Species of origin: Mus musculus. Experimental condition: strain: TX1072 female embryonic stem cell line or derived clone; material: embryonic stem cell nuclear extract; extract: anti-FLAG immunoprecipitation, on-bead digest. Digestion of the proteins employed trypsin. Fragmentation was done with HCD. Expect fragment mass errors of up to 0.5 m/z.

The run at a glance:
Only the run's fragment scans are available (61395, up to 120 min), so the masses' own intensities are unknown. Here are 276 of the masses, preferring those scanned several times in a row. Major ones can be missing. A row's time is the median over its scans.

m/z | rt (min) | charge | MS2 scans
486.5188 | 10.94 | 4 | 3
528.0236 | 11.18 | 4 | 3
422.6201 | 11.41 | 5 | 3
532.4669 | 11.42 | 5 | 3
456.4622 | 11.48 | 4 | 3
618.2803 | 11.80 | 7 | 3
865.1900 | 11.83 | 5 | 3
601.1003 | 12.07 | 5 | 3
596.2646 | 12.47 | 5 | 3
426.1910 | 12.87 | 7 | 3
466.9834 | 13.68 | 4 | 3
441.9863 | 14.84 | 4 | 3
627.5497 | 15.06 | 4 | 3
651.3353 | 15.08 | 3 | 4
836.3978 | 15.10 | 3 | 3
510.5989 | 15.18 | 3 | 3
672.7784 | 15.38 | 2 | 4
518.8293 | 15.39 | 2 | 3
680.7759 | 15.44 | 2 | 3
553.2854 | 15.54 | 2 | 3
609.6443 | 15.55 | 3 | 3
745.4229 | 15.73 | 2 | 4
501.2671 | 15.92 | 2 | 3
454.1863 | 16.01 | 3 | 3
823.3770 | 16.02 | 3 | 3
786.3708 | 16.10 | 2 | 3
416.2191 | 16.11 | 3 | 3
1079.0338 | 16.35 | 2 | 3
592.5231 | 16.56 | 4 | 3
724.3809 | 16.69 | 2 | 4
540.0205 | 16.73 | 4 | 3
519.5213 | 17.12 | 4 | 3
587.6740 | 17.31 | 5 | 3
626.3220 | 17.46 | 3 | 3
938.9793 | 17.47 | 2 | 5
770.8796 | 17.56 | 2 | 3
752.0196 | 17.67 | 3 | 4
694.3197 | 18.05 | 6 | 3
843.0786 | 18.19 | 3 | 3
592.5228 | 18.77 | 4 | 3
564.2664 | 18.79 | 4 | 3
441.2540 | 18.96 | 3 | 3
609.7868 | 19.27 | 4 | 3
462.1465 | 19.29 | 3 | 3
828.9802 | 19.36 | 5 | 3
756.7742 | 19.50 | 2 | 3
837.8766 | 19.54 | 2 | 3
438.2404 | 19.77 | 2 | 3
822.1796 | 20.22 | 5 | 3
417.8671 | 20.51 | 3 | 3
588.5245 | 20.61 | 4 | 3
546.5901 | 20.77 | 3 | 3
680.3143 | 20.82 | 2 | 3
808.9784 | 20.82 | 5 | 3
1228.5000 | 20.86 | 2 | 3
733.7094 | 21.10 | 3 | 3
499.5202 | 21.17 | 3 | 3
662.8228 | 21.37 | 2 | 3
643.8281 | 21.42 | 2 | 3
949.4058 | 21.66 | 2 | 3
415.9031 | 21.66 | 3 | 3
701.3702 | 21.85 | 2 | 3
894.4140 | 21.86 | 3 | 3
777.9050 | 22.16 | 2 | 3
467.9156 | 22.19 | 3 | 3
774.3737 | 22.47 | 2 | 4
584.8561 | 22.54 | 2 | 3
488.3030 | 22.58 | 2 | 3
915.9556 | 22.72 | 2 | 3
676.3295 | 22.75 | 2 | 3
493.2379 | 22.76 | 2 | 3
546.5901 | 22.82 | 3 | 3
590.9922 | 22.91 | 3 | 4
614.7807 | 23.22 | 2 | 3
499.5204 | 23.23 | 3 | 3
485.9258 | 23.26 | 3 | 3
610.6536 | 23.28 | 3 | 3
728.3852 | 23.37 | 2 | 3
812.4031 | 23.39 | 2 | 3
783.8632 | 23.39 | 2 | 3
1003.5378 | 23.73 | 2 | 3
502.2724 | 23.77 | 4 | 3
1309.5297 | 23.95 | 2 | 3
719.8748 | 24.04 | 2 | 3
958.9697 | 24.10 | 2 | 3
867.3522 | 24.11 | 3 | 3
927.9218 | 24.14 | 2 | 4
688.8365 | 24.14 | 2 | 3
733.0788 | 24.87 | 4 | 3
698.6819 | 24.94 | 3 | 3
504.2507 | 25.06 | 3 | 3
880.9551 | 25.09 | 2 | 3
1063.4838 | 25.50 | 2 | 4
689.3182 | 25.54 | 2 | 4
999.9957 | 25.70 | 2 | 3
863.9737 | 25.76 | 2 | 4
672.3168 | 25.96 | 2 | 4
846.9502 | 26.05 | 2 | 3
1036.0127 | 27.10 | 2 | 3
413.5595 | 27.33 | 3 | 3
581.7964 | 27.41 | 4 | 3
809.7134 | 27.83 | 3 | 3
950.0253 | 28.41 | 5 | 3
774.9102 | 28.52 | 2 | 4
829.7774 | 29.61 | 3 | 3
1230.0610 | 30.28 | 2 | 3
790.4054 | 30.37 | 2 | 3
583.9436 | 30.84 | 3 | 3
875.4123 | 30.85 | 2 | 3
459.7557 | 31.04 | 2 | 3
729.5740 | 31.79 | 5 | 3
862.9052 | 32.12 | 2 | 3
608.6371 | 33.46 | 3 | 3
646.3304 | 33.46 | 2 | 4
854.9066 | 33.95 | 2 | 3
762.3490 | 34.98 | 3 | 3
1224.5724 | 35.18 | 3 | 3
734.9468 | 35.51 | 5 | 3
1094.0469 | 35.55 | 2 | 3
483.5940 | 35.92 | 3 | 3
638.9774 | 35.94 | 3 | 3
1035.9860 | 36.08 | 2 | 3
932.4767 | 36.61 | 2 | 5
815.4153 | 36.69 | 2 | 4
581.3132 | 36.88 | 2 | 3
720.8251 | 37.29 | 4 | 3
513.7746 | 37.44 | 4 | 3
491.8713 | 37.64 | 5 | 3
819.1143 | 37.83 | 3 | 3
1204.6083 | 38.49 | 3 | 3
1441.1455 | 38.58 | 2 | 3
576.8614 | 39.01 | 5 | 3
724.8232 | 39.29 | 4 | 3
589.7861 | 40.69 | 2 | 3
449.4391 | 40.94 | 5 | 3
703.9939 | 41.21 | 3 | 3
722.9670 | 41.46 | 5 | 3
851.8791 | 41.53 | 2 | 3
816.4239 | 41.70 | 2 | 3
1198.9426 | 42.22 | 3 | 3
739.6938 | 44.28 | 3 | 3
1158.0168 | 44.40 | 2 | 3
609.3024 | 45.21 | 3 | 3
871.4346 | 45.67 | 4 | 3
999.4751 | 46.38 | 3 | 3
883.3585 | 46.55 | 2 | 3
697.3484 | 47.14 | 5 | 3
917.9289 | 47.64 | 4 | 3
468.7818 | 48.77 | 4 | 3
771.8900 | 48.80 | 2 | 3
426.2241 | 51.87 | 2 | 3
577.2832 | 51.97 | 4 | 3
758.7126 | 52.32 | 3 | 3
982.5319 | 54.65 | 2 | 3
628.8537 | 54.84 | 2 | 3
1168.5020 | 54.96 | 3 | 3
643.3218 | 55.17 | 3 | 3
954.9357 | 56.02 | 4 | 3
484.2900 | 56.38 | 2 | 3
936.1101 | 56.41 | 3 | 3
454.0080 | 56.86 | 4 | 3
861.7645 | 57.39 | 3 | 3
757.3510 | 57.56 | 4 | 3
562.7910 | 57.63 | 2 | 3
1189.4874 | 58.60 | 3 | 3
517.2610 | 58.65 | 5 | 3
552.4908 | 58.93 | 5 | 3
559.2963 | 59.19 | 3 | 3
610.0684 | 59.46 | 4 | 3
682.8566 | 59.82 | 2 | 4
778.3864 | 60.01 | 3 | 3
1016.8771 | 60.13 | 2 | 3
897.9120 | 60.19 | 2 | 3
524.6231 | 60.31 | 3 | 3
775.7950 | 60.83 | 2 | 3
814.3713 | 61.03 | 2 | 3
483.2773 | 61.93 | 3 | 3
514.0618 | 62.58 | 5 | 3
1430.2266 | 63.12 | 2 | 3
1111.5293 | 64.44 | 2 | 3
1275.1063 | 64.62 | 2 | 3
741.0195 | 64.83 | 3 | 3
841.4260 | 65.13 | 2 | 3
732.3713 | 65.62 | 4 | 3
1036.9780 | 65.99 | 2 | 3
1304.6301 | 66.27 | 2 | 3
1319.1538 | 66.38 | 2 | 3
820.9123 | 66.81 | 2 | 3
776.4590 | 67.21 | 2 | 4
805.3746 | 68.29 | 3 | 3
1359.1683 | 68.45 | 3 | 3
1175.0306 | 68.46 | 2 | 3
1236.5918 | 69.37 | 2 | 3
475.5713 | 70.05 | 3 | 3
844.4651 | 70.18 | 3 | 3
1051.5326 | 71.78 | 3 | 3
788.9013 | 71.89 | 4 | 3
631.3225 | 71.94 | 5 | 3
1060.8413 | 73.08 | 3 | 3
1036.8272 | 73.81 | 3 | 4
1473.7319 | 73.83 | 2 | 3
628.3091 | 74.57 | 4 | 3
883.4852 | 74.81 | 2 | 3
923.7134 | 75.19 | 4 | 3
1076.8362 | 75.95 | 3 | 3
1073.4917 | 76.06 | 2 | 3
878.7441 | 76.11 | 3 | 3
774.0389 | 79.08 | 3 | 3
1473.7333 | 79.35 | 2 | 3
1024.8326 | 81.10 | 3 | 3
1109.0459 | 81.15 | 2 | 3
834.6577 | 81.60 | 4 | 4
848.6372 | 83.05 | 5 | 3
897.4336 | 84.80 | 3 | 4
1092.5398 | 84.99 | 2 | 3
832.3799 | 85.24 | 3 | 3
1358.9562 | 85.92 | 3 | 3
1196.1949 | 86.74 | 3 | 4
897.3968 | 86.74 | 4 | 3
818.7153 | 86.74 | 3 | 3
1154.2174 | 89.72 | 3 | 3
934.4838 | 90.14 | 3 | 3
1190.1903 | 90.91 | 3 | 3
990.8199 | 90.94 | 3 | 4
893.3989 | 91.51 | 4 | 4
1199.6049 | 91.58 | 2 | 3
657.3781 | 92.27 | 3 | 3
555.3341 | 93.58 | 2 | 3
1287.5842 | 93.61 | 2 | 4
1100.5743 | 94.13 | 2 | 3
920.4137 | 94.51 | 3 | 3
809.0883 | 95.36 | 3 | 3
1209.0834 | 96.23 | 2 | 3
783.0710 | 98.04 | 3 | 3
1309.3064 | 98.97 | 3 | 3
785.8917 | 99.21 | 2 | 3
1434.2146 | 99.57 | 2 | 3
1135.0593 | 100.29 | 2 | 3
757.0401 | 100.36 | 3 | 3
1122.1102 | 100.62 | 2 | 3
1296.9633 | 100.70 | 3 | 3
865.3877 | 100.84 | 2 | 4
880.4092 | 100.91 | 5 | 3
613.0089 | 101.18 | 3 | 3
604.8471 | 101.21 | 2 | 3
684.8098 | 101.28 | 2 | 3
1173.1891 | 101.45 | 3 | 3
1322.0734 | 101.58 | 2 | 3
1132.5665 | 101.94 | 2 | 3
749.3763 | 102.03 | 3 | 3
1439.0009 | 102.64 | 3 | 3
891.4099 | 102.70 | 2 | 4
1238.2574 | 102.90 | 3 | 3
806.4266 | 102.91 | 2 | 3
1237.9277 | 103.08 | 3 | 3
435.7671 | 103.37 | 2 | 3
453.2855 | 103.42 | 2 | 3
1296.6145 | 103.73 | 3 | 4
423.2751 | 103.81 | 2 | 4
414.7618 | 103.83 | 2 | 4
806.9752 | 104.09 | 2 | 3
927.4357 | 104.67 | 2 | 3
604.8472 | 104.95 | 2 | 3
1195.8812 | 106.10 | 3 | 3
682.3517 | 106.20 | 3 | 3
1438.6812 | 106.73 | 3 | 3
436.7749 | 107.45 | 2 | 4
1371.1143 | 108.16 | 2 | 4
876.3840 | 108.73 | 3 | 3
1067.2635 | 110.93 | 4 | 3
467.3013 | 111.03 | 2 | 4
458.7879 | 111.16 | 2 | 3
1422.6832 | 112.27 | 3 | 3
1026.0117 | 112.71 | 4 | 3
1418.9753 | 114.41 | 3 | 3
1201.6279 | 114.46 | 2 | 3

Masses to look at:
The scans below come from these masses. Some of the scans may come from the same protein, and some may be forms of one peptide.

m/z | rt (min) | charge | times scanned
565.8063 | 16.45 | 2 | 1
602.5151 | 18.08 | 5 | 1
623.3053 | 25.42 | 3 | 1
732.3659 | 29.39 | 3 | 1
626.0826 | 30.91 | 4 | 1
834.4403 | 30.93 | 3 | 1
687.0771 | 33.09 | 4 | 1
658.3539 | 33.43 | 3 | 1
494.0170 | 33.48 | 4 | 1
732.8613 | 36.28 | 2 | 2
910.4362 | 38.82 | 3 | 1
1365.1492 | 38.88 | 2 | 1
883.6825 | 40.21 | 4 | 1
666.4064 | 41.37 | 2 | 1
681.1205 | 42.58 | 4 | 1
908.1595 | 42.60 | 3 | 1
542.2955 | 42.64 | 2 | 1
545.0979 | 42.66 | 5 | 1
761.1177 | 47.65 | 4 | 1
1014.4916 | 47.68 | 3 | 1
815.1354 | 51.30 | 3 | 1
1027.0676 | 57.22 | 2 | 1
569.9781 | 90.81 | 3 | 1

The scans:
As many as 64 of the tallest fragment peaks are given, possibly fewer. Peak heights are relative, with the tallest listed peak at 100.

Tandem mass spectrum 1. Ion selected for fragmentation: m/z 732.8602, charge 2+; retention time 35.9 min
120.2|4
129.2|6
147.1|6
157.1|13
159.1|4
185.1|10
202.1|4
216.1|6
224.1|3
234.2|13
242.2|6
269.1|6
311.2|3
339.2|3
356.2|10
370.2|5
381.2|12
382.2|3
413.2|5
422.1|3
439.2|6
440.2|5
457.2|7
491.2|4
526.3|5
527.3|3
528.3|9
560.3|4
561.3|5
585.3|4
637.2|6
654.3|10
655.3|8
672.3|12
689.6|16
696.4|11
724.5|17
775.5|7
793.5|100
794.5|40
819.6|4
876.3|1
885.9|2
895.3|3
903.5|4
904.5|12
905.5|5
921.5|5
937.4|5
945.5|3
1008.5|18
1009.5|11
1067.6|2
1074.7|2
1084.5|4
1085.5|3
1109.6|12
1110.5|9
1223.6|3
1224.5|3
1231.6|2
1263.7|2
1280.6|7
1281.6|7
Candidate sequences:
1. SPGNTSQPPAFFSK [very high, 99%]
Marked peaks: 120.2 = immonium F, 129.2 = y(1)-H2O, 147.1 = y(1), 157.1 = a(2), 185.1 = b(2), 216.1 = y(2)-H2O, 224.1 = b(3)-H2O, 234.2 = y(2), 242.2 = b(3), 339.2 = b(4)-NH3, 356.2 = b(4), 381.2 = y(3), 382.2 = y(3)+i, 439.2 = b(5)-H2O, 457.2 = b(5), 526.3 = b(6)-H2O, 528.3 = y(4), 654.3 = b(7)-H2O, 672.3 = b(7), 689.6 = y(13)(2+), 696.4 = y(6), 775.5 = y(7)-H2O, 793.5 = y(7), 794.5 = y(7)+i, 903.5 = y(8)-H2O, 904.5 = y(8)-NH3, 905.5 = y(8)-NH3+i, 921.5 = y(8), 937.4 = b(10), 1008.5 = y(9), 1009.5 = y(9)+i, 1067.6 = b(11)-NH3, 1084.5 = b(11), 1085.5 = b(11)+i, 1109.6 = y(10), 1110.5 = y(10)+i, 1223.6 = y(11), 1224.5 = y(11)+i, 1231.6 = b(12), 1263.7 = y(12)-NH3, 1280.6 = y(12), 1281.6 = y(12)+i

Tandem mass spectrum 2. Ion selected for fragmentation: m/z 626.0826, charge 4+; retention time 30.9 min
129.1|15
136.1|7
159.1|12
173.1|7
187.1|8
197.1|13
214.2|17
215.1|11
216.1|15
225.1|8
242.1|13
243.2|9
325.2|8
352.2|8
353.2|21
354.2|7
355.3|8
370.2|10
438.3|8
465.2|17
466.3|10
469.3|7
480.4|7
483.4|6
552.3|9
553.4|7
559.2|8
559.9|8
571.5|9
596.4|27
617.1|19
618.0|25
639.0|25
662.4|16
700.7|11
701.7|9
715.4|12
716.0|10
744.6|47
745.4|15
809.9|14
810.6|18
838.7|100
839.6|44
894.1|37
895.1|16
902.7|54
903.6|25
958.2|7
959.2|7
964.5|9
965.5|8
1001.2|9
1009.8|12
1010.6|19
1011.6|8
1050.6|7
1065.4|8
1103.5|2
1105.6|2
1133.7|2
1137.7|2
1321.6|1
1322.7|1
Candidate sequences:
1. QLGAISQQGMSVQLRVPHSEHAK [very high, 99%]
Marked peaks: 129.1 = y(1)-H2O, 214.2 = a(2), 225.1 = b(2)-NH3, 242.1 = b(2), 352.2 = b(4)-H2O, 353.2 = b(4)-NH3, 354.2 = b(4)-NH3+i, 355.3 = y(3), 370.2 = b(4), 465.2 = b(5)-H2O, 483.4 = b(5), 552.3 = b(6)-H2O, 571.5 = y(5), 700.7 = y(12)(2+), 744.6 = y(13)(2+), 809.9 = y(14)(2+), 838.7 = y(15)(2+), 902.7 = y(16)(2+), 1009.8 = b(19)(2+)

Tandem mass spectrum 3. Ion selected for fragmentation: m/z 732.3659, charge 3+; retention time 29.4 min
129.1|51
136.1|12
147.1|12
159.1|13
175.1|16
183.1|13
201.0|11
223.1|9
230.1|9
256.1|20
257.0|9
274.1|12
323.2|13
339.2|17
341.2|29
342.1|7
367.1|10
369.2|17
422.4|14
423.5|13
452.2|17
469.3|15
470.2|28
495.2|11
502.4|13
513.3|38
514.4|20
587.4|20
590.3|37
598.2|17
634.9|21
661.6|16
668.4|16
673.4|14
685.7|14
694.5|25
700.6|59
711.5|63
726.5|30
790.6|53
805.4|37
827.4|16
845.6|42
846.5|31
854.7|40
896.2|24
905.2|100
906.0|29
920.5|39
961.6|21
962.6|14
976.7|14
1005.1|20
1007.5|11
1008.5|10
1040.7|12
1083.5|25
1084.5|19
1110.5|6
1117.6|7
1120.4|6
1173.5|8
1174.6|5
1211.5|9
Candidate sequences:
1. EGSITQGTPLKYDSGAPSTGTK [very high, 99%]
Marked peaks: 129.1 = y(1)-H2O, 136.1 = immonium Y, 147.1 = y(1), 159.1 = a(2), 230.1 = y(2)-H2O, 256.1 = b(3)-H2O, 274.1 = b(3), 369.2 = b(4)-H2O, 470.2 = b(5)-H2O, 590.3 = y(6), 661.6 = y(7), 673.4 = b(7), 711.5 = y(14)(2+), 726.5 = p-H2O(3+), 790.6 = y(16)(2+), 805.4 = y(9), 845.6 = y(17)-H2O(2+), 854.7 = y(17)(2+), 905.2 = y(18)(2+), 920.5 = y(10), 961.6 = y(19)(2+), 1005.1 = y(20)(2+), 1083.5 = y(11), 1084.5 = y(11)+i, 1211.5 = y(12)

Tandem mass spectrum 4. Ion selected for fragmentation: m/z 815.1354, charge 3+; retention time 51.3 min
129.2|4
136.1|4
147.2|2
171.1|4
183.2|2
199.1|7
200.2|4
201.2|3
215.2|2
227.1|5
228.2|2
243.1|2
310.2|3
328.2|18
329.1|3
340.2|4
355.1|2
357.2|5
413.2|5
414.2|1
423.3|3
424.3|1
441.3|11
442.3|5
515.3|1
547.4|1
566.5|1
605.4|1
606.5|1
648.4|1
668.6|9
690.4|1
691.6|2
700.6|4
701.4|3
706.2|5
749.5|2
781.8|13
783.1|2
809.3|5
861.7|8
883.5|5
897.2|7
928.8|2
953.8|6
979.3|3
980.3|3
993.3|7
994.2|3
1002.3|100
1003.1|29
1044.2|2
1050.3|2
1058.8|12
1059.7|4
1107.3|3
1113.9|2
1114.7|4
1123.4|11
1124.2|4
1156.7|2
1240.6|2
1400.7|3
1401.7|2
Candidate sequences:
1. TPELPLAPRPLKEGSITQGTPLK [high, 90%]
Marked peaks: 129.2 = y(1)-H2O, 147.2 = y(1), 171.1 = a(2), 199.1 = b(2), 310.2 = b(3)-H2O, 328.2 = b(3), 340.2 = y(3)-NH3, 357.2 = y(3), 413.2 = a(4), 423.3 = b(4)-H2O, 424.3 = b(4)-H2O+i, 441.3 = b(4), 668.6 = y(19)(3+), 781.8 = y(22)(3+), 809.3 = p-H2O(3+), 861.7 = y(16)(2+), 897.2 = y(17)(2+), 953.8 = y(18)(2+), 1002.3 = y(19)(2+), 1044.2 = b(20)(2+), 1058.8 = y(20)(2+), 1123.4 = y(21)(2+)

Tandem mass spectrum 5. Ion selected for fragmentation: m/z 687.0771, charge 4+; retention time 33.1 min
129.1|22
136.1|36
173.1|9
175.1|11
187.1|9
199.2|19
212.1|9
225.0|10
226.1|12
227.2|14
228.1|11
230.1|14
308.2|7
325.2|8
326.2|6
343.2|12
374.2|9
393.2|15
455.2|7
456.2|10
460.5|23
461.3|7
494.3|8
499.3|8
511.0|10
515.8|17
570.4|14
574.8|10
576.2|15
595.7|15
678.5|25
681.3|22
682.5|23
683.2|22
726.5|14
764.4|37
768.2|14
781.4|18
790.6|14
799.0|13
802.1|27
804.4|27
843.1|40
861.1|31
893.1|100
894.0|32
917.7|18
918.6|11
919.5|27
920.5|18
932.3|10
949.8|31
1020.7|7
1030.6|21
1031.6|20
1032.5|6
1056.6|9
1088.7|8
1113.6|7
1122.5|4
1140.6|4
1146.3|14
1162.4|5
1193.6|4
Candidate sequences:
1. QTIINDYITSQQM(+15.99)HHNAASAMAQR [very high, 98%]
Marked peaks: 136.1 = immonium Y, 175.1 = y(1), 212.1 = b(2)-H2O, 230.1 = b(2), 325.2 = b(3)-H2O, 343.2 = b(3), 374.2 = y(3), 456.2 = b(4), 460.5 = y(9)(2+), 570.4 = b(5), 576.2 = y(5), 764.4 = y(20)(3+), 768.2 = b(13)-H2O(2+), 799.0 = y(14)(2+), 893.1 = y(16)(2+), 919.5 = y(9), 920.5 = y(9)+i, 949.8 = y(17)(2+), 1056.6 = y(10), 1088.7 = y(19)(2+), 1193.6 = y(11)

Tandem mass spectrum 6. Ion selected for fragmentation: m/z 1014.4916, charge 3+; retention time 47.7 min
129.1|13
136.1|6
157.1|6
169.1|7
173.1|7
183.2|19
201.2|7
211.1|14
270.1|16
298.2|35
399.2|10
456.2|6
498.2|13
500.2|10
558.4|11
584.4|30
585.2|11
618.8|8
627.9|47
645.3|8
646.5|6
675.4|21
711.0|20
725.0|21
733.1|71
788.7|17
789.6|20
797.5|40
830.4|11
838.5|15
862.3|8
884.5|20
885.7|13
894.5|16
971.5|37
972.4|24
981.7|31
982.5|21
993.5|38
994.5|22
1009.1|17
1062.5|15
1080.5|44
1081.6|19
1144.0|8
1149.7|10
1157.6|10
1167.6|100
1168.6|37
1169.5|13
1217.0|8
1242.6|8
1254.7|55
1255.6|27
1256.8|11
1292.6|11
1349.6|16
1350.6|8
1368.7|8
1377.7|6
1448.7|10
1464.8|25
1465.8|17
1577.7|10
Candidate sequences:
1. SLGYHSGAGYSPDGVEPISPVSSPSLTHDK [very high, 99%]
Marked peaks: 129.1 = y(1)-H2O, 136.1 = immonium Y, 173.1 = a(2), 183.2 = b(2)-H2O, 201.2 = b(2), 211.1 = b(4)(2+), 399.2 = y(3), 500.2 = y(4), 558.4 = b(5), 584.4 = y(11)(2+) or y(17)(3+), 618.8 = y(12)-H2O(2+), 627.9 = y(12)(2+), 645.3 = b(6), 675.4 = b(14)(2+), 725.0 = b(15)(2+), 733.1 = y(14)(2+), 789.6 = b(16)(2+), 797.5 = y(7), 830.4 = b(9), 884.5 = y(8), 885.7 = y(8)+i, 894.5 = b(18)(2+), 971.5 = y(9), 972.4 = y(9)+i, 981.7 = y(19)(2+), 993.5 = b(10), 994.5 = b(10)+i, 1062.5 = b(11)-H2O, 1080.5 = b(11), 1081.6 = b(11)+i, 1149.7 = y(11)-H2O, 1167.6 = y(11), 1168.6 = y(11)+i, 1242.6 = y(25)(2+), 1254.7 = y(12), 1255.6 = y(12)+i, 1292.6 = b(13), 1349.6 = b(14), 1350.6 = b(14)+i, 1464.8 = y(14), 1465.8 = y(14)+i, 1577.7 = b(16)

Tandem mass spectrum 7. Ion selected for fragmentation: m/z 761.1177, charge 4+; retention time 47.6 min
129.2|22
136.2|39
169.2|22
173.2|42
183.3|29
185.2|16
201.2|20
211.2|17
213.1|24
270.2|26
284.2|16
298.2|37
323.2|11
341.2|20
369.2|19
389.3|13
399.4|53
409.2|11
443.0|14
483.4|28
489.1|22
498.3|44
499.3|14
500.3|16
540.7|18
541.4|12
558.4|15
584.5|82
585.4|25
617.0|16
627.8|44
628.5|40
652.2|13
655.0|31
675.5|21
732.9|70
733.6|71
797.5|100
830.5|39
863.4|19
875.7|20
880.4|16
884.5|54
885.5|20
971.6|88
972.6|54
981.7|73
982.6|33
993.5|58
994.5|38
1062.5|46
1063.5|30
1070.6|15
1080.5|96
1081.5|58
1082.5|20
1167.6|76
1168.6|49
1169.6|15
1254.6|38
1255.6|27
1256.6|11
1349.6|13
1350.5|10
The same neutral mass as scan 6, at another charge and at about the same time. Recurring here: scan 6's y(4), y(7), y(8), y(9), y(11), y(12), y(14)(2+) and y(19)(2+).
Candidate sequences:
1. SLGYHSGAGYSPDGVEPISPVSSPSLTHDK [very high, 99%]
Marked peaks: 129.2 = y(1)-H2O, 136.2 = immonium Y, 173.2 = a(2), 183.3 = b(2)-H2O, 201.2 = b(2), 211.2 = b(4)(2+), 323.2 = b(6)(2+), 399.4 = y(3) or y(7)(2+), 443.0 = y(8)(2+), 500.3 = y(4), 558.4 = b(5), 655.0 = y(19)(3+), 675.5 = b(14)(2+), 732.9 = y(14)(2+), 797.5 = y(7), 830.5 = b(9), 875.7 = y(17)(2+), 884.5 = y(8), 885.5 = y(8)+i, 971.6 = y(9), 972.6 = y(9)+i, 981.7 = y(19)(2+), 993.5 = b(10), 994.5 = b(10)+i, 1062.5 = b(11)-H2O, 1063.5 = b(11)-H2O+i, 1070.6 = y(10), 1080.5 = b(11), 1081.5 = b(11)+i, 1167.6 = y(11), 1168.6 = y(11)+i, 1254.6 = y(12), 1255.6 = y(12)+i, 1349.6 = b(14), 1350.5 = b(14)+i

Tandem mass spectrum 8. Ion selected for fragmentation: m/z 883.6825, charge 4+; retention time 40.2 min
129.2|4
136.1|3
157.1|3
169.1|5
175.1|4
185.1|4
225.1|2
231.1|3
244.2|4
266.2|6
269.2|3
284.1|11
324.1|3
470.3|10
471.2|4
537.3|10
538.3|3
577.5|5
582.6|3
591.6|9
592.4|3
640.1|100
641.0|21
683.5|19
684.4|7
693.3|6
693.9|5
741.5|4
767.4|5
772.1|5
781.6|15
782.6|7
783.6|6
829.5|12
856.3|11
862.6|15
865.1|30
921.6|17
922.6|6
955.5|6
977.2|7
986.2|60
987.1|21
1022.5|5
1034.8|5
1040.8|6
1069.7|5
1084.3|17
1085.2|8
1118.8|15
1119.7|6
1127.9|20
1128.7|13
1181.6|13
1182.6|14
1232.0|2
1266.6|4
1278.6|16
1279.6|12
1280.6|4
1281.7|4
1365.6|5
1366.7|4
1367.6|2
Candidate sequences:
1. RSPEPSKTSVLGSSEDAIEPVSPPEGMTEPGHAR [very high, 99%]
Marked peaks: 129.2 = a(1), 157.1 = y(1)-H2O, 175.1 = y(1), 244.2 = b(2), 269.2 = y(5)(2+), 284.1 = b(5)(2+), 324.1 = b(3)-NH3, 470.3 = b(4), 471.2 = b(4)+i, 537.3 = y(5), 538.3 = y(5)+i, 591.6 = y(11)(2+) or b(11)(2+), 640.1 = y(12)(2+), 683.5 = y(13)(2+), 767.4 = y(7), 772.1 = b(15)(2+), 781.6 = y(15)(2+), 829.5 = b(16)(2+), 856.3 = b(17)-H2O(2+) or b(17)-NH3(2+), 865.1 = b(17)(2+), 921.6 = b(18)(2+), 955.5 = y(9), 986.2 = b(19)(2+), 1034.8 = b(20)(2+), 1084.3 = b(21)(2+), 1118.8 = b(22)-H2O(2+), 1127.9 = b(22)(2+), 1181.6 = y(11), 1182.6 = b(11), 1278.6 = y(12), 1279.6 = y(12)+i, 1365.6 = y(13)

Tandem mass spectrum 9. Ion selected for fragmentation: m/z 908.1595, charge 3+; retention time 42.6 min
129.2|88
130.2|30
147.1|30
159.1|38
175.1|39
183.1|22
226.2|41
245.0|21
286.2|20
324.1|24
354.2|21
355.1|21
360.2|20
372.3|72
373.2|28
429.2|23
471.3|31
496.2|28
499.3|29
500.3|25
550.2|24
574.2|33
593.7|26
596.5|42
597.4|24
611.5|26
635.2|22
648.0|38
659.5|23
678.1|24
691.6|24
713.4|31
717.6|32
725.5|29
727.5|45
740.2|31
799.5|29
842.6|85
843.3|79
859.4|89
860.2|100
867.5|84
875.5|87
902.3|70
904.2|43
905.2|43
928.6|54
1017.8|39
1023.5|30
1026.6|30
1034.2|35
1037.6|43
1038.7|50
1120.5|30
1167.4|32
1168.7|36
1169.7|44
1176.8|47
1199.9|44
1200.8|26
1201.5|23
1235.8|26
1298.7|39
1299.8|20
Candidate sequences:
1. VPHSEHAKAPMGPLTMGLPLAVDPKK at M+1 [high, 90%]
Marked peaks: 129.2 = y(1)-H2O, 147.1 = y(1), 354.2 = y(3)-H2O, 372.3 = y(3), 550.2 = b(5), 593.7 = b(11)(2+), 843.3 = b(16)(2+), 859.4 = b(25)(3+), 867.5 = y(8), 1037.6 = y(10), 1168.7 = y(11)

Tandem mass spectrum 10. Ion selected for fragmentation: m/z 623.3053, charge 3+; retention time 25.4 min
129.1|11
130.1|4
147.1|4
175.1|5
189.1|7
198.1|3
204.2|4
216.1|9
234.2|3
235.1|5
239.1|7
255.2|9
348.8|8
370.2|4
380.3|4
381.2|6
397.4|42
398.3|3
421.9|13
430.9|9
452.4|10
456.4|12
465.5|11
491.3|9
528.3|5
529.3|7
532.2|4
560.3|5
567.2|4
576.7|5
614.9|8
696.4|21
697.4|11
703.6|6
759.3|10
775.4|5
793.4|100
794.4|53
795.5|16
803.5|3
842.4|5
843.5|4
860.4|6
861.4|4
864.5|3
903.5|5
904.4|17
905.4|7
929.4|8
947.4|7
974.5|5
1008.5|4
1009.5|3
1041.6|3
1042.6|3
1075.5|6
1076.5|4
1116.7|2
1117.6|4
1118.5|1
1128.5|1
Relative to scan 1, this peptide measures about 403.19 Da heavier. Shared peaks include that scan's y(1), y(2), y(3), y(4), y(6), y(7) and y(9). Shifted by that mass: that scan's b(4) to 759.3 (b(8) here), b(5) to 860.4 (b(9) here), b(7) to 1075.5 (b(11) here).
Candidate sequences:
1. MGSKSPGNTSQPPAFFSK [very high, 99%]
Marked peaks: 129.1 = y(1)-H2O, 147.1 = y(1), 189.1 = b(2), 216.1 = y(2)-H2O, 234.2 = y(2), 348.8 = y(6)(2+), 380.3 = b(8)(2+), 381.2 = y(3), 397.4 = y(7)(2+), 421.9 = b(9)-H2O(2+), 430.9 = b(9)(2+), 465.5 = b(10)-H2O(2+), 491.3 = b(5), 528.3 = y(4), 696.4 = y(6), 697.4 = y(6)+i, 759.3 = b(8), 775.4 = y(7)-H2O, 793.4 = y(7), 794.4 = y(7)+i, 842.4 = b(9)-H2O, 860.4 = b(9), 903.5 = y(8)-H2O, 904.4 = y(8)-NH3, 905.4 = y(8)-NH3+i, 929.4 = b(10)-H2O, 947.4 = b(10), 1008.5 = y(9), 1009.5 = y(9)+i, 1075.5 = b(11), 1076.5 = b(11)+i

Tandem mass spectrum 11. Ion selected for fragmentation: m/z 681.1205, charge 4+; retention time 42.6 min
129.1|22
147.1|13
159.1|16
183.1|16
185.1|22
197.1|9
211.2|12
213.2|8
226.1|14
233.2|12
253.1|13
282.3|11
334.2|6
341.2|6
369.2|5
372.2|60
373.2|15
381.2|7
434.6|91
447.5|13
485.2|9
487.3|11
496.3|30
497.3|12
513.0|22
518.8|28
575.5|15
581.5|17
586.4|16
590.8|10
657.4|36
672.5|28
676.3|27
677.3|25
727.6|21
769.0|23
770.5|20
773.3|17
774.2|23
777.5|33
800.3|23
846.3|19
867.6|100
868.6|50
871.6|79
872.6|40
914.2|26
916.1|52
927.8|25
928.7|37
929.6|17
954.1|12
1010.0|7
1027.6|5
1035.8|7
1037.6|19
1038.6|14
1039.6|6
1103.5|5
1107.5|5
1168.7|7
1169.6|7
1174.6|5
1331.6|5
Candidate sequences:
1. VPHSEHAKAPMGPLTMGLPLAVDPKK [very high, 99%]
Marked peaks: 129.1 = y(1)-H2O, 147.1 = y(1), 197.1 = b(2), 211.2 = b(4)(2+), 334.2 = b(3), 372.2 = y(3), 373.2 = y(3)+i, 434.6 = y(8)(2+), 447.5 = b(13)(3+), 485.2 = b(14)(3+), 487.3 = y(4), 518.8 = b(15)(3+) or b(10)-H2O(2+), 581.5 = b(17)(3+), 586.4 = y(5), 657.4 = y(6), 770.5 = y(7), 777.5 = b(15)(2+), 867.6 = y(8), 868.6 = y(8)+i, 871.6 = b(17)(2+), 927.8 = b(18)(2+), 1037.6 = y(10), 1038.6 = y(10)+i

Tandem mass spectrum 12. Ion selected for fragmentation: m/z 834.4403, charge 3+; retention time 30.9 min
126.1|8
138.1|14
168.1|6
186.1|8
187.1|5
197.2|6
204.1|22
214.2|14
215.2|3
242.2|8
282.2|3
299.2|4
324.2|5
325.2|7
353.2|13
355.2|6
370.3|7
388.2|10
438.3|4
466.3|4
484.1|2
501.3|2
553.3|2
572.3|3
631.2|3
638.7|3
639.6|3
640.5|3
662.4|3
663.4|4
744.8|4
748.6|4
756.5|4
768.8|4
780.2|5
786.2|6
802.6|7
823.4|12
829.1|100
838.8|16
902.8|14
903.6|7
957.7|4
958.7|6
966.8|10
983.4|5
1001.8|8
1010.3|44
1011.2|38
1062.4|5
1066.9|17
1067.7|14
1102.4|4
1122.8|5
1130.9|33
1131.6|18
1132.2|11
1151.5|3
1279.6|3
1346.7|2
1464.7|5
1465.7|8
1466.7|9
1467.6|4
The same neutral mass as scan 2, at another charge and at about the same time. Recurring here: that scan's b(2), b(4), y(3), y(15)(2+) and y(16)(2+).
Candidate sequences:
1. QLGAISQQGMSVQLRVPHSEHAK [high, 90%]
Marked peaks: 214.2 = a(2), 242.2 = b(2), 282.2 = b(3)-NH3, 299.2 = b(3), 353.2 = b(4)-NH3, 355.2 = y(3), 370.3 = b(4), 484.1 = y(4), 838.8 = y(15)(2+), 902.8 = y(16)(2+), 966.8 = y(17)(2+), 1010.3 = y(18)(2+), 1066.9 = y(19)(2+), 1102.4 = y(20)(2+), 1130.9 = y(21)(2+)

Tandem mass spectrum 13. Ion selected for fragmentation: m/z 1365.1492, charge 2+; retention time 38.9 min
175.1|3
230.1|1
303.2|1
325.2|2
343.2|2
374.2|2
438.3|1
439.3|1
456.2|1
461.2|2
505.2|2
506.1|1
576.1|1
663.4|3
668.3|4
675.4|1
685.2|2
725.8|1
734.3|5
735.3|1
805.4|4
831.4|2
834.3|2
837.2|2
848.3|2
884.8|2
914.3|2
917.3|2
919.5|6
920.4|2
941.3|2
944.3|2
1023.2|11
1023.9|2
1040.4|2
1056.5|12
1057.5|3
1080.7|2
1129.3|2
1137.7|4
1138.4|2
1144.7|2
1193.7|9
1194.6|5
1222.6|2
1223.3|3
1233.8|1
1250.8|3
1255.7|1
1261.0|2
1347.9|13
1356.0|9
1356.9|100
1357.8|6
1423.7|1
Compared with scan 5, this peptide measures about 16.00 Da lighter. Shared peaks include that scan's b(3), y(1), y(3), y(9), y(10) and y(11). Moved by the same mass, divided by the ion's charge: scan 5's y(16)(2+) to 884.8.
Candidate sequences:
1. QTIINDYITSQQMHHNAASAMAQR [very high, 99%]
Marked peaks: 175.1 = y(1), 303.2 = y(2), 343.2 = b(3), 374.2 = y(3), 505.2 = y(4), 663.4 = y(6), 668.3 = b(6)-NH3, 734.3 = y(7), 735.3 = y(7)+i, 805.4 = y(8), 884.8 = y(16)(2+), 919.5 = y(9), 920.4 = y(9)+i, 1023.2 = y(18)(2+), 1056.5 = y(10), 1057.5 = y(10)+i, 1137.7 = y(20)(2+), 1193.7 = y(11), 1194.6 = y(11)+i, 1250.8 = y(22)(2+), 1356.0 = p-H2O(2+)

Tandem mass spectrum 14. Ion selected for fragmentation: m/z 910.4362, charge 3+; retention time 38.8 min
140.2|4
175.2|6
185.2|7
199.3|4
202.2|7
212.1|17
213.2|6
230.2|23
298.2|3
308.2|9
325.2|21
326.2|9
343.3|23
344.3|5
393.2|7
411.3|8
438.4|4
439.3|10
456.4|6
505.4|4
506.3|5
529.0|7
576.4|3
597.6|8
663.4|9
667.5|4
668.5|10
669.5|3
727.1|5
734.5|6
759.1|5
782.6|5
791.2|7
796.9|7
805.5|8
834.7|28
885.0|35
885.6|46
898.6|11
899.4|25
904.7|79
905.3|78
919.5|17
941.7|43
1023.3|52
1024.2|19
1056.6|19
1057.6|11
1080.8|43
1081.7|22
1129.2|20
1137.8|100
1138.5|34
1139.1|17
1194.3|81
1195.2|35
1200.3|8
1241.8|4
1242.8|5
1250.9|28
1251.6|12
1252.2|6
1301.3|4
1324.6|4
The same neutral mass as scan 13, at another charge and at about the same time. The peaks in common include that scan's y(7), y(8), y(9), y(10), y(16)(2+), y(18)(2+), y(20)(2+) and y(22)(2+).
Candidate sequences:
1. QTIINDYITSQQMHHNAASAMAQR [very high, 99%]
Marked peaks: 175.2 = y(1), 202.2 = a(2), 212.1 = b(2)-H2O, 230.2 = b(2), 325.2 = b(3)-H2O, 343.3 = b(3), 438.4 = b(4)-H2O, 439.3 = b(4)-NH3, 456.4 = b(4), 505.4 = y(4), 529.0 = y(10)(2+), 576.4 = y(5), 597.6 = y(11)(2+), 663.4 = y(6), 667.5 = b(6)-H2O, 668.5 = b(6)-NH3, 669.5 = b(6)-NH3+i, 727.1 = y(13)(2+), 734.5 = y(7), 791.2 = y(14)(2+), 805.5 = y(8), 834.7 = y(15)(2+), 885.0 = y(16)(2+), 904.7 = p-H2O(3+), 919.5 = y(9), 941.7 = y(17)(2+), 1023.3 = y(18)(2+), 1056.6 = y(10), 1057.6 = y(10)+i, 1080.8 = y(19)(2+), 1137.8 = y(20)(2+), 1194.3 = y(21)(2+), 1241.8 = y(22)-H2O(2+), 1250.9 = y(22)(2+), 1301.3 = y(23)(2+), 1324.6 = y(12)

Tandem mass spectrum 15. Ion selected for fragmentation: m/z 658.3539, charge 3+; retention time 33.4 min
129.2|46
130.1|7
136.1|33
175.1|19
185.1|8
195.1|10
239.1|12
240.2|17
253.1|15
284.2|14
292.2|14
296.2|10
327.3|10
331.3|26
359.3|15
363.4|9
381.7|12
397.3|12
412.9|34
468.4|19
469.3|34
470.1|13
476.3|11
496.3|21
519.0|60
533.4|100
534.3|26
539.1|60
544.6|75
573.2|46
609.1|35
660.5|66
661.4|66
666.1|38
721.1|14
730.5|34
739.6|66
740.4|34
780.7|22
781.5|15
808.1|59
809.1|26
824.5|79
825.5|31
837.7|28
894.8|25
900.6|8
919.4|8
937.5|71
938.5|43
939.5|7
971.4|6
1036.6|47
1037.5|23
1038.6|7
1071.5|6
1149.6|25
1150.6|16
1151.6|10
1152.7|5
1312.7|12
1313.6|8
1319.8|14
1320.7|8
Candidate sequences:
1. GSITHGTPADVLYKGTISR [very high, 99%]
Marked peaks: 136.1 = immonium Y, 175.1 = y(1), 240.2 = b(3)-H2O, 331.3 = y(6)(2+), 359.3 = b(4), 412.9 = y(7)(2+), 468.4 = a(5) or y(13)-H2O(3+), 469.3 = b(10)(2+), 476.3 = y(4), 496.3 = b(5), 519.0 = y(9)(2+) or b(11)(2+), 533.4 = y(5), 534.3 = y(5)+i, 539.1 = y(15)(3+), 660.5 = y(12)(2+), 661.4 = y(6), 721.1 = b(14)(2+), 739.6 = y(14)(2+), 808.1 = y(15)(2+), 824.5 = y(7), 825.5 = y(7)+i, 919.4 = b(10)-H2O, 937.5 = b(10) or y(8), 1036.6 = y(9), 1037.5 = y(9)+i, 1149.6 = b(12), 1150.6 = b(12)+i, 1312.7 = b(13), 1313.6 = b(13)+i, 1319.8 = y(12), 1320.7 = y(12)+i

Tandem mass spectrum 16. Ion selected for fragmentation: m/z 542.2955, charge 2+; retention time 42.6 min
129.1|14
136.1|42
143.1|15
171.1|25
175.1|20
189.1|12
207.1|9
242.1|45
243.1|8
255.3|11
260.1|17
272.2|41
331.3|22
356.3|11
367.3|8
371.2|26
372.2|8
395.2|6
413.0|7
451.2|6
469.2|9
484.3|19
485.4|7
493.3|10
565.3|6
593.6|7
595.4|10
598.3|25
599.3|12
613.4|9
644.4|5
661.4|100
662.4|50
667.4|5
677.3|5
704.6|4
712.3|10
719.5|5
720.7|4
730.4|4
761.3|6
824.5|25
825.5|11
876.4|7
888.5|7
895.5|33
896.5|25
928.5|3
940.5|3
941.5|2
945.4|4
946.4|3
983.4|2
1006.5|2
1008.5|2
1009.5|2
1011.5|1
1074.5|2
Candidate sequences:
1. STAYPLLYR [very high, 99%]
Marked peaks: 136.1 = immonium Y, 171.1 = b(2)-H2O, 175.1 = y(1), 189.1 = b(2), 242.1 = b(3)-H2O, 260.1 = b(3), 331.3 = y(5)(2+), 395.2 = a(4), 413.0 = y(6)(2+), 451.2 = y(3), 644.4 = y(5)-NH3, 661.4 = y(5), 662.4 = y(5)+i, 824.5 = y(6), 825.5 = y(6)+i, 895.5 = y(7)

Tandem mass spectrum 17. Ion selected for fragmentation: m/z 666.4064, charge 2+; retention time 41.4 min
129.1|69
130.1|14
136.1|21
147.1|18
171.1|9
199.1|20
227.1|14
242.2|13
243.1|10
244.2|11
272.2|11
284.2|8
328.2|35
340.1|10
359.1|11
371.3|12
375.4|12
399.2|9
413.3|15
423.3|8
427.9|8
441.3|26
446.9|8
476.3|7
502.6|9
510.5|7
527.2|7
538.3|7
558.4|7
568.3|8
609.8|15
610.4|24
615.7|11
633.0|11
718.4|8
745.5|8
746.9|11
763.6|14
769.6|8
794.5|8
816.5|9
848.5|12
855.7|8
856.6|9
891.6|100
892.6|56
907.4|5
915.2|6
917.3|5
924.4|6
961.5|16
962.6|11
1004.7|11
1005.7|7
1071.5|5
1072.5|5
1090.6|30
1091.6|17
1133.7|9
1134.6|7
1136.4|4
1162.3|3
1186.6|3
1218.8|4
Against scan 4, this peptide measures about 1111.59 Da lighter. The peaks in common include scan 4's b(2), b(3), b(4) and y(1).
Candidate sequences:
1. TPELPLAPRPLK [very high, 99%]
Marked peaks: 129.1 = y(1)-H2O, 147.1 = y(1), 171.1 = a(2), 199.1 = b(2), 242.2 = y(2)-H2O, 328.2 = b(3), 413.3 = a(4), 423.3 = b(4)-H2O, 441.3 = b(4), 538.3 = b(5), 558.4 = y(10)-H2O(2+), 610.4 = y(5), 794.5 = y(7), 891.6 = y(8), 892.6 = y(8)+i, 1004.7 = y(9), 1005.7 = y(9)+i, 1072.5 = b(10), 1133.7 = y(10), 1134.6 = y(10)+i

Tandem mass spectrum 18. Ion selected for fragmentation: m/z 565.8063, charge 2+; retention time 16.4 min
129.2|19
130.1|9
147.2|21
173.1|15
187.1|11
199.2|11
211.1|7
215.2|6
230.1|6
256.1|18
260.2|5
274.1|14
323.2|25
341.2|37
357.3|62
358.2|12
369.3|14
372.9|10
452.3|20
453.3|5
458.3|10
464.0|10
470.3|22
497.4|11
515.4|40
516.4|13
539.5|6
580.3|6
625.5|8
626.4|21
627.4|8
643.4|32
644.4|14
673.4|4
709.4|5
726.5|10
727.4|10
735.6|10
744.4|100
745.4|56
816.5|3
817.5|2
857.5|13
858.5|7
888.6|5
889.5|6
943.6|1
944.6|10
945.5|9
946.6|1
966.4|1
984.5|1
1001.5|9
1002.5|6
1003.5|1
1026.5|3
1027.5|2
Relative to scan 3, this peptide measures about 1064.48 Da lighter. Recurring here: scan 3's b(3), b(7) and y(1). Shifted by that mass, divided by the ion's charge: scan 3's y(18)(2+) to 372.9 (y(7)(2+) here).
Candidate sequences:
1. EGSITQGTPLK [very high, 99%]
Marked peaks: 129.2 = y(1)-H2O, 147.2 = y(1), 187.1 = b(2), 256.1 = b(3)-H2O, 260.2 = y(2), 274.1 = b(3), 357.3 = y(3), 358.2 = y(3)+i, 369.3 = b(4)-H2O, 372.9 = y(7)(2+), 458.3 = y(4), 464.0 = y(9)-H2O(2+), 470.3 = b(5)-H2O, 497.4 = y(5)-H2O, 515.4 = y(5), 516.4 = y(5)+i, 625.5 = y(6)-H2O, 626.4 = y(6)-NH3, 627.4 = y(6)-NH3+i, 643.4 = y(6), 644.4 = y(6)+i, 673.4 = b(7), 726.5 = y(7)-H2O, 744.4 = y(7), 745.4 = y(7)+i, 857.5 = y(8), 858.5 = y(8)+i, 944.6 = y(9), 966.4 = b(10)-H2O, 1001.5 = y(10), 1002.5 = y(10)+i

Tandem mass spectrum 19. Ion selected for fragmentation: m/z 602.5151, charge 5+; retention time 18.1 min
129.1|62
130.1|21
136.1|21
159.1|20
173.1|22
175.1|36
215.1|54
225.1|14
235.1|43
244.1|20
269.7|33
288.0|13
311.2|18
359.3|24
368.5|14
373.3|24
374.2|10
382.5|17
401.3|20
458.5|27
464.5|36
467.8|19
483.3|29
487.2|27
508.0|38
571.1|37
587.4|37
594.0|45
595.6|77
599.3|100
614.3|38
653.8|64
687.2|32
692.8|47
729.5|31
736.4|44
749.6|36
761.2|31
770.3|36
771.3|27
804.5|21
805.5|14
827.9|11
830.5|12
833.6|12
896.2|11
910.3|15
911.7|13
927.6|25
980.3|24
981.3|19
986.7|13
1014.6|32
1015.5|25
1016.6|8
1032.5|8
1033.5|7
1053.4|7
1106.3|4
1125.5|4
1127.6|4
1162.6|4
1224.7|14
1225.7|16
Candidate sequences:
1. EIAKSPHSTVPEHHPHPISPYEHLLR [very high, 99%]
Marked peaks: 136.1 = immonium Y, 175.1 = y(1), 215.1 = a(2), 225.1 = b(2)-H2O, 269.7 = y(4)(2+), 288.0 = y(2), 382.5 = b(7)(2+), 401.3 = y(3), 464.5 = y(7)(2+), 508.0 = y(8)(2+), 653.8 = y(16)(3+), 749.6 = y(19)(3+), 830.5 = y(6), 833.6 = b(8)-NH3, 927.6 = y(7), 980.3 = y(16)(2+), 1014.6 = y(8), 1015.5 = y(8)+i, 1127.6 = y(9), 1162.6 = b(21)-H2O(2+), 1224.7 = y(10)

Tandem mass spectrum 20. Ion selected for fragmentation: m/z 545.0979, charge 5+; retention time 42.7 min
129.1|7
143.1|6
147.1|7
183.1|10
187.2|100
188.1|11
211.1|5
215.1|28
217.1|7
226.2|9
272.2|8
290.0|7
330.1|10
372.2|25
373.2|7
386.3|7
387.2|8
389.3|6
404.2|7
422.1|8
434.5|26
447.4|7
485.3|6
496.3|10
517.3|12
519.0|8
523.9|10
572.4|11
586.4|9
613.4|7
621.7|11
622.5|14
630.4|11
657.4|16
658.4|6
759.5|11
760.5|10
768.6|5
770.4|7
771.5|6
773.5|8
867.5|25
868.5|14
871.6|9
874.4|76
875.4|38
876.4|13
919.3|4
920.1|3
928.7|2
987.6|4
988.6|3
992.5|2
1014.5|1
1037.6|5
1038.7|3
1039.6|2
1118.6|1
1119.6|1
The same neutral mass as scan 11, at another charge and at about the same time. Recurring here: scan 11's y(1), y(3), y(5), y(6), y(7), y(8), y(8)(2+) and y(10).
Candidate sequences:
1. VPHSEHAKAPMGPLTMGLPLAVDPKK [very high, 99%]
Marked peaks: 129.1 = y(1)-H2O, 147.1 = y(1), 211.1 = b(4)(2+), 372.2 = y(3), 373.2 = y(3)+i, 434.5 = y(8)(2+), 586.4 = y(5), 621.7 = b(12)(2+), 657.4 = y(6), 658.4 = y(6)+i, 770.4 = y(7), 867.5 = y(8), 868.5 = y(8)+i, 871.6 = b(17)(2+), 1037.6 = y(10), 1038.7 = y(10)+i

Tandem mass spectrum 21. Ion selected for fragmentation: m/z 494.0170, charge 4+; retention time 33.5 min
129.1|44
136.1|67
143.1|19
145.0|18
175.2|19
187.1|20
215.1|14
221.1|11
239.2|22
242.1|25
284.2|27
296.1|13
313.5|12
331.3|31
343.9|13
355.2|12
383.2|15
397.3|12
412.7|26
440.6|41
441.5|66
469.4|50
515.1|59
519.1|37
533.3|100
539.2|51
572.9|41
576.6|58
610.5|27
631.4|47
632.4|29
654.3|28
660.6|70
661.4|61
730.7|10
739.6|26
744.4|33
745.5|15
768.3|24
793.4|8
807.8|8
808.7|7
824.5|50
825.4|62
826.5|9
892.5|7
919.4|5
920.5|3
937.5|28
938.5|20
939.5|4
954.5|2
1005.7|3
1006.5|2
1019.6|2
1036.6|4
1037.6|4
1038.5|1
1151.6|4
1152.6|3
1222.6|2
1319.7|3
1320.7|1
Same neutral mass as scan 15, at another charge and at about the same time. Shared peaks include that scan's y(6)(2+), y(7), y(7)(2+), y(12), y(12)(2+), y(14)(2+), y(15)(2+) and y(15)(3+).
Candidate sequences:
1. GSITHGTPADVLYKGTISR [very high, 99%]
Marked peaks: 136.1 = immonium Y, 145.0 = b(2), 175.2 = y(1), 331.3 = y(6)(2+), 412.7 = y(7)(2+), 440.6 = y(12)(3+), 469.4 = b(10)(2+) or y(8)(2+), 519.1 = y(9)(2+) or b(11)(2+), 533.3 = y(5), 539.2 = y(15)(3+), 572.9 = y(16)(3+), 576.6 = y(10)(2+), 610.5 = y(17)(3+), 654.3 = b(7), 660.6 = y(12)(2+), 661.4 = y(6), 739.6 = y(14)(2+), 807.8 = y(15)(2+), 824.5 = y(7), 937.5 = y(8) or b(10), 1019.6 = y(9)-NH3, 1151.6 = y(10), 1152.6 = y(10)+i, 1222.6 = y(11), 1319.7 = y(12), 1320.7 = y(12)+i

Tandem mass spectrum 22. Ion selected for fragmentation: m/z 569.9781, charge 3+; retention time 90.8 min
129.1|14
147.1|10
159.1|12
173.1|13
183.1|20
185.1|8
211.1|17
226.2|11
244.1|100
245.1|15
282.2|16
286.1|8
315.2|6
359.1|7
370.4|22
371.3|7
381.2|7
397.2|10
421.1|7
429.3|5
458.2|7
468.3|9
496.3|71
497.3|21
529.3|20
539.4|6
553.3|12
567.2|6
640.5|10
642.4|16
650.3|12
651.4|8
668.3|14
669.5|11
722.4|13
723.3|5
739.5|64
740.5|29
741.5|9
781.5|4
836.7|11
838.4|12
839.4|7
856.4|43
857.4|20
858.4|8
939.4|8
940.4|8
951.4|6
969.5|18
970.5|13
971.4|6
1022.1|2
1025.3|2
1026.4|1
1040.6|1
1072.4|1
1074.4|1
Candidate sequences:
1. APMGPLTMGLPLAVDPK [very high, 99%]
Marked peaks: 129.1 = y(1)-H2O, 147.1 = y(1), 226.2 = y(2)-H2O, 244.1 = y(2), 282.2 = b(3)-H2O, 359.1 = y(3), 370.4 = y(7)(2+), 458.2 = y(4), 529.3 = y(5), 539.4 = a(6), 567.2 = b(6), 642.4 = y(6), 650.3 = b(7)-H2O, 668.3 = b(7), 722.4 = y(7)-NH3, 723.3 = y(7)-NH3+i, 739.5 = y(7), 740.5 = y(7)+i, 781.5 = b(16)(2+), 838.4 = b(9)-H2O, 839.4 = b(9)-H2O+i, 856.4 = b(9), 857.4 = b(9)+i, 951.4 = b(10)-H2O, 969.5 = b(10), 970.5 = b(10)+i, 1040.6 = y(10)

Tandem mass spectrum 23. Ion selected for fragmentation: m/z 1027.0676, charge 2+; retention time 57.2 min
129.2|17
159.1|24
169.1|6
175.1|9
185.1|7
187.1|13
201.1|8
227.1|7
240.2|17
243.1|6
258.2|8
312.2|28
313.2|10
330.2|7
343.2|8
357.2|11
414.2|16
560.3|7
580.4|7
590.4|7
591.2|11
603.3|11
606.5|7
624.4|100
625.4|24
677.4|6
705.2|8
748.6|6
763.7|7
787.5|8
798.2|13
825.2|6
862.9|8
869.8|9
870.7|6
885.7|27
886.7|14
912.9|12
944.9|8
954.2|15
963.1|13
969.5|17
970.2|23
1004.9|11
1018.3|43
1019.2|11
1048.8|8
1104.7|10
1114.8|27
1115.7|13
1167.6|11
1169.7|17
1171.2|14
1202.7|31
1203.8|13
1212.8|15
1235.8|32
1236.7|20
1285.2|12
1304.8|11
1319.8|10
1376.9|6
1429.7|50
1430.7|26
Candidate sequences:
1. DLTETYKPRPLDPLGPLK [very high, 99%]
Marked peaks: 129.2 = y(1)-H2O, 201.1 = a(2), 243.1 = y(2)-NH3, 312.2 = b(3)-H2O, 330.2 = b(3), 357.2 = y(3), 414.2 = y(4), 560.3 = b(5), 606.5 = y(6)-H2O, 624.4 = y(6), 625.4 = y(6)+i, 705.2 = b(6)-H2O, 798.2 = y(14)(2+), 912.9 = y(16)(2+), 954.2 = b(17)(2+), 969.5 = y(17)(2+), 1018.3 = p-H2O(2+), 1104.7 = b(9), 1202.7 = y(11), 1203.8 = y(11)+i, 1429.7 = b(12), 1430.7 = b(12)+i

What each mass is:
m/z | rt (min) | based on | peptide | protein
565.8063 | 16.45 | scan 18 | EGSITQGTPLK | Ncor2
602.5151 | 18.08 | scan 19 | EIAKSPHSTVPEHHPHPISPYEHLLR | Ncor2
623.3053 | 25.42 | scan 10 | MGSKSPGNTSQPPAFFSK | Ncor2
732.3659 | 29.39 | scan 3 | EGSITQGTPLKYDSGAPSTGTK | Ncor2
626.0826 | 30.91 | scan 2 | QLGAISQQGMSVQLRVPHSEHAK | Ncor2
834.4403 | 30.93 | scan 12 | QLGAISQQGMSVQLRVPHSEHAK | Ncor2
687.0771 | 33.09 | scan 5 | QTIINDYITSQQM(+15.99)HHNAASAMAQR | Ncor2
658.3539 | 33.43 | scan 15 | GSITHGTPADVLYKGTISR | Ncor2
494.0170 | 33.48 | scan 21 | GSITHGTPADVLYKGTISR | Ncor2
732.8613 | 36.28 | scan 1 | SPGNTSQPPAFFSK | Ncor2
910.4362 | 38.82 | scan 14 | QTIINDYITSQQMHHNAASAMAQR | Ncor2
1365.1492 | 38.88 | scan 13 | QTIINDYITSQQMHHNAASAMAQR | Ncor2
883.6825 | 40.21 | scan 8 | RSPEPSKTSVLGSSEDAIEPVSPPEGMTEPGHAR | Ncor2
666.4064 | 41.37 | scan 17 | TPELPLAPRPLK | Ncor2
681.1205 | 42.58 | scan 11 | VPHSEHAKAPMGPLTMGLPLAVDPKK | Ncor2
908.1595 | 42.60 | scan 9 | VPHSEHAKAPMGPLTMGLPLAVDPKK at M+1 | Ncor2
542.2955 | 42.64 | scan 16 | STAYPLLYR | Ncor2
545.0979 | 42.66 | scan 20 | VPHSEHAKAPMGPLTMGLPLAVDPKK | Ncor2
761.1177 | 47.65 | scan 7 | SLGYHSGAGYSPDGVEPISPVSSPSLTHDK | Ncor2
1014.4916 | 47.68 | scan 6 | SLGYHSGAGYSPDGVEPISPVSSPSLTHDK | Ncor2
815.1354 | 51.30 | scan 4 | TPELPLAPRPLKEGSITQGTPLK | Ncor2
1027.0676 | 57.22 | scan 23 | DLTETYKPRPLDPLGPLK | Ncor2
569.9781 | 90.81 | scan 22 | APMGPLTMGLPLAVDPK | Ncor2

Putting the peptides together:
- Scans 1, 2, 3, 4, 5, 6, 7, 8, 9, 10, 11, 12, 13, 14, 15, 16, 17, 18, 19, 20, 21, 22 and 23: 16 peptides of Nuclear receptor corepressor 2 (Ncor2, Q9WU42). These scans cover residues 1126-1166, 1196-1214, 1359-1376, 1406-1439, 1561-1586, 1654-1677, 1994-2023, 2160-2202 and 2211-2228 of its 2472 residues.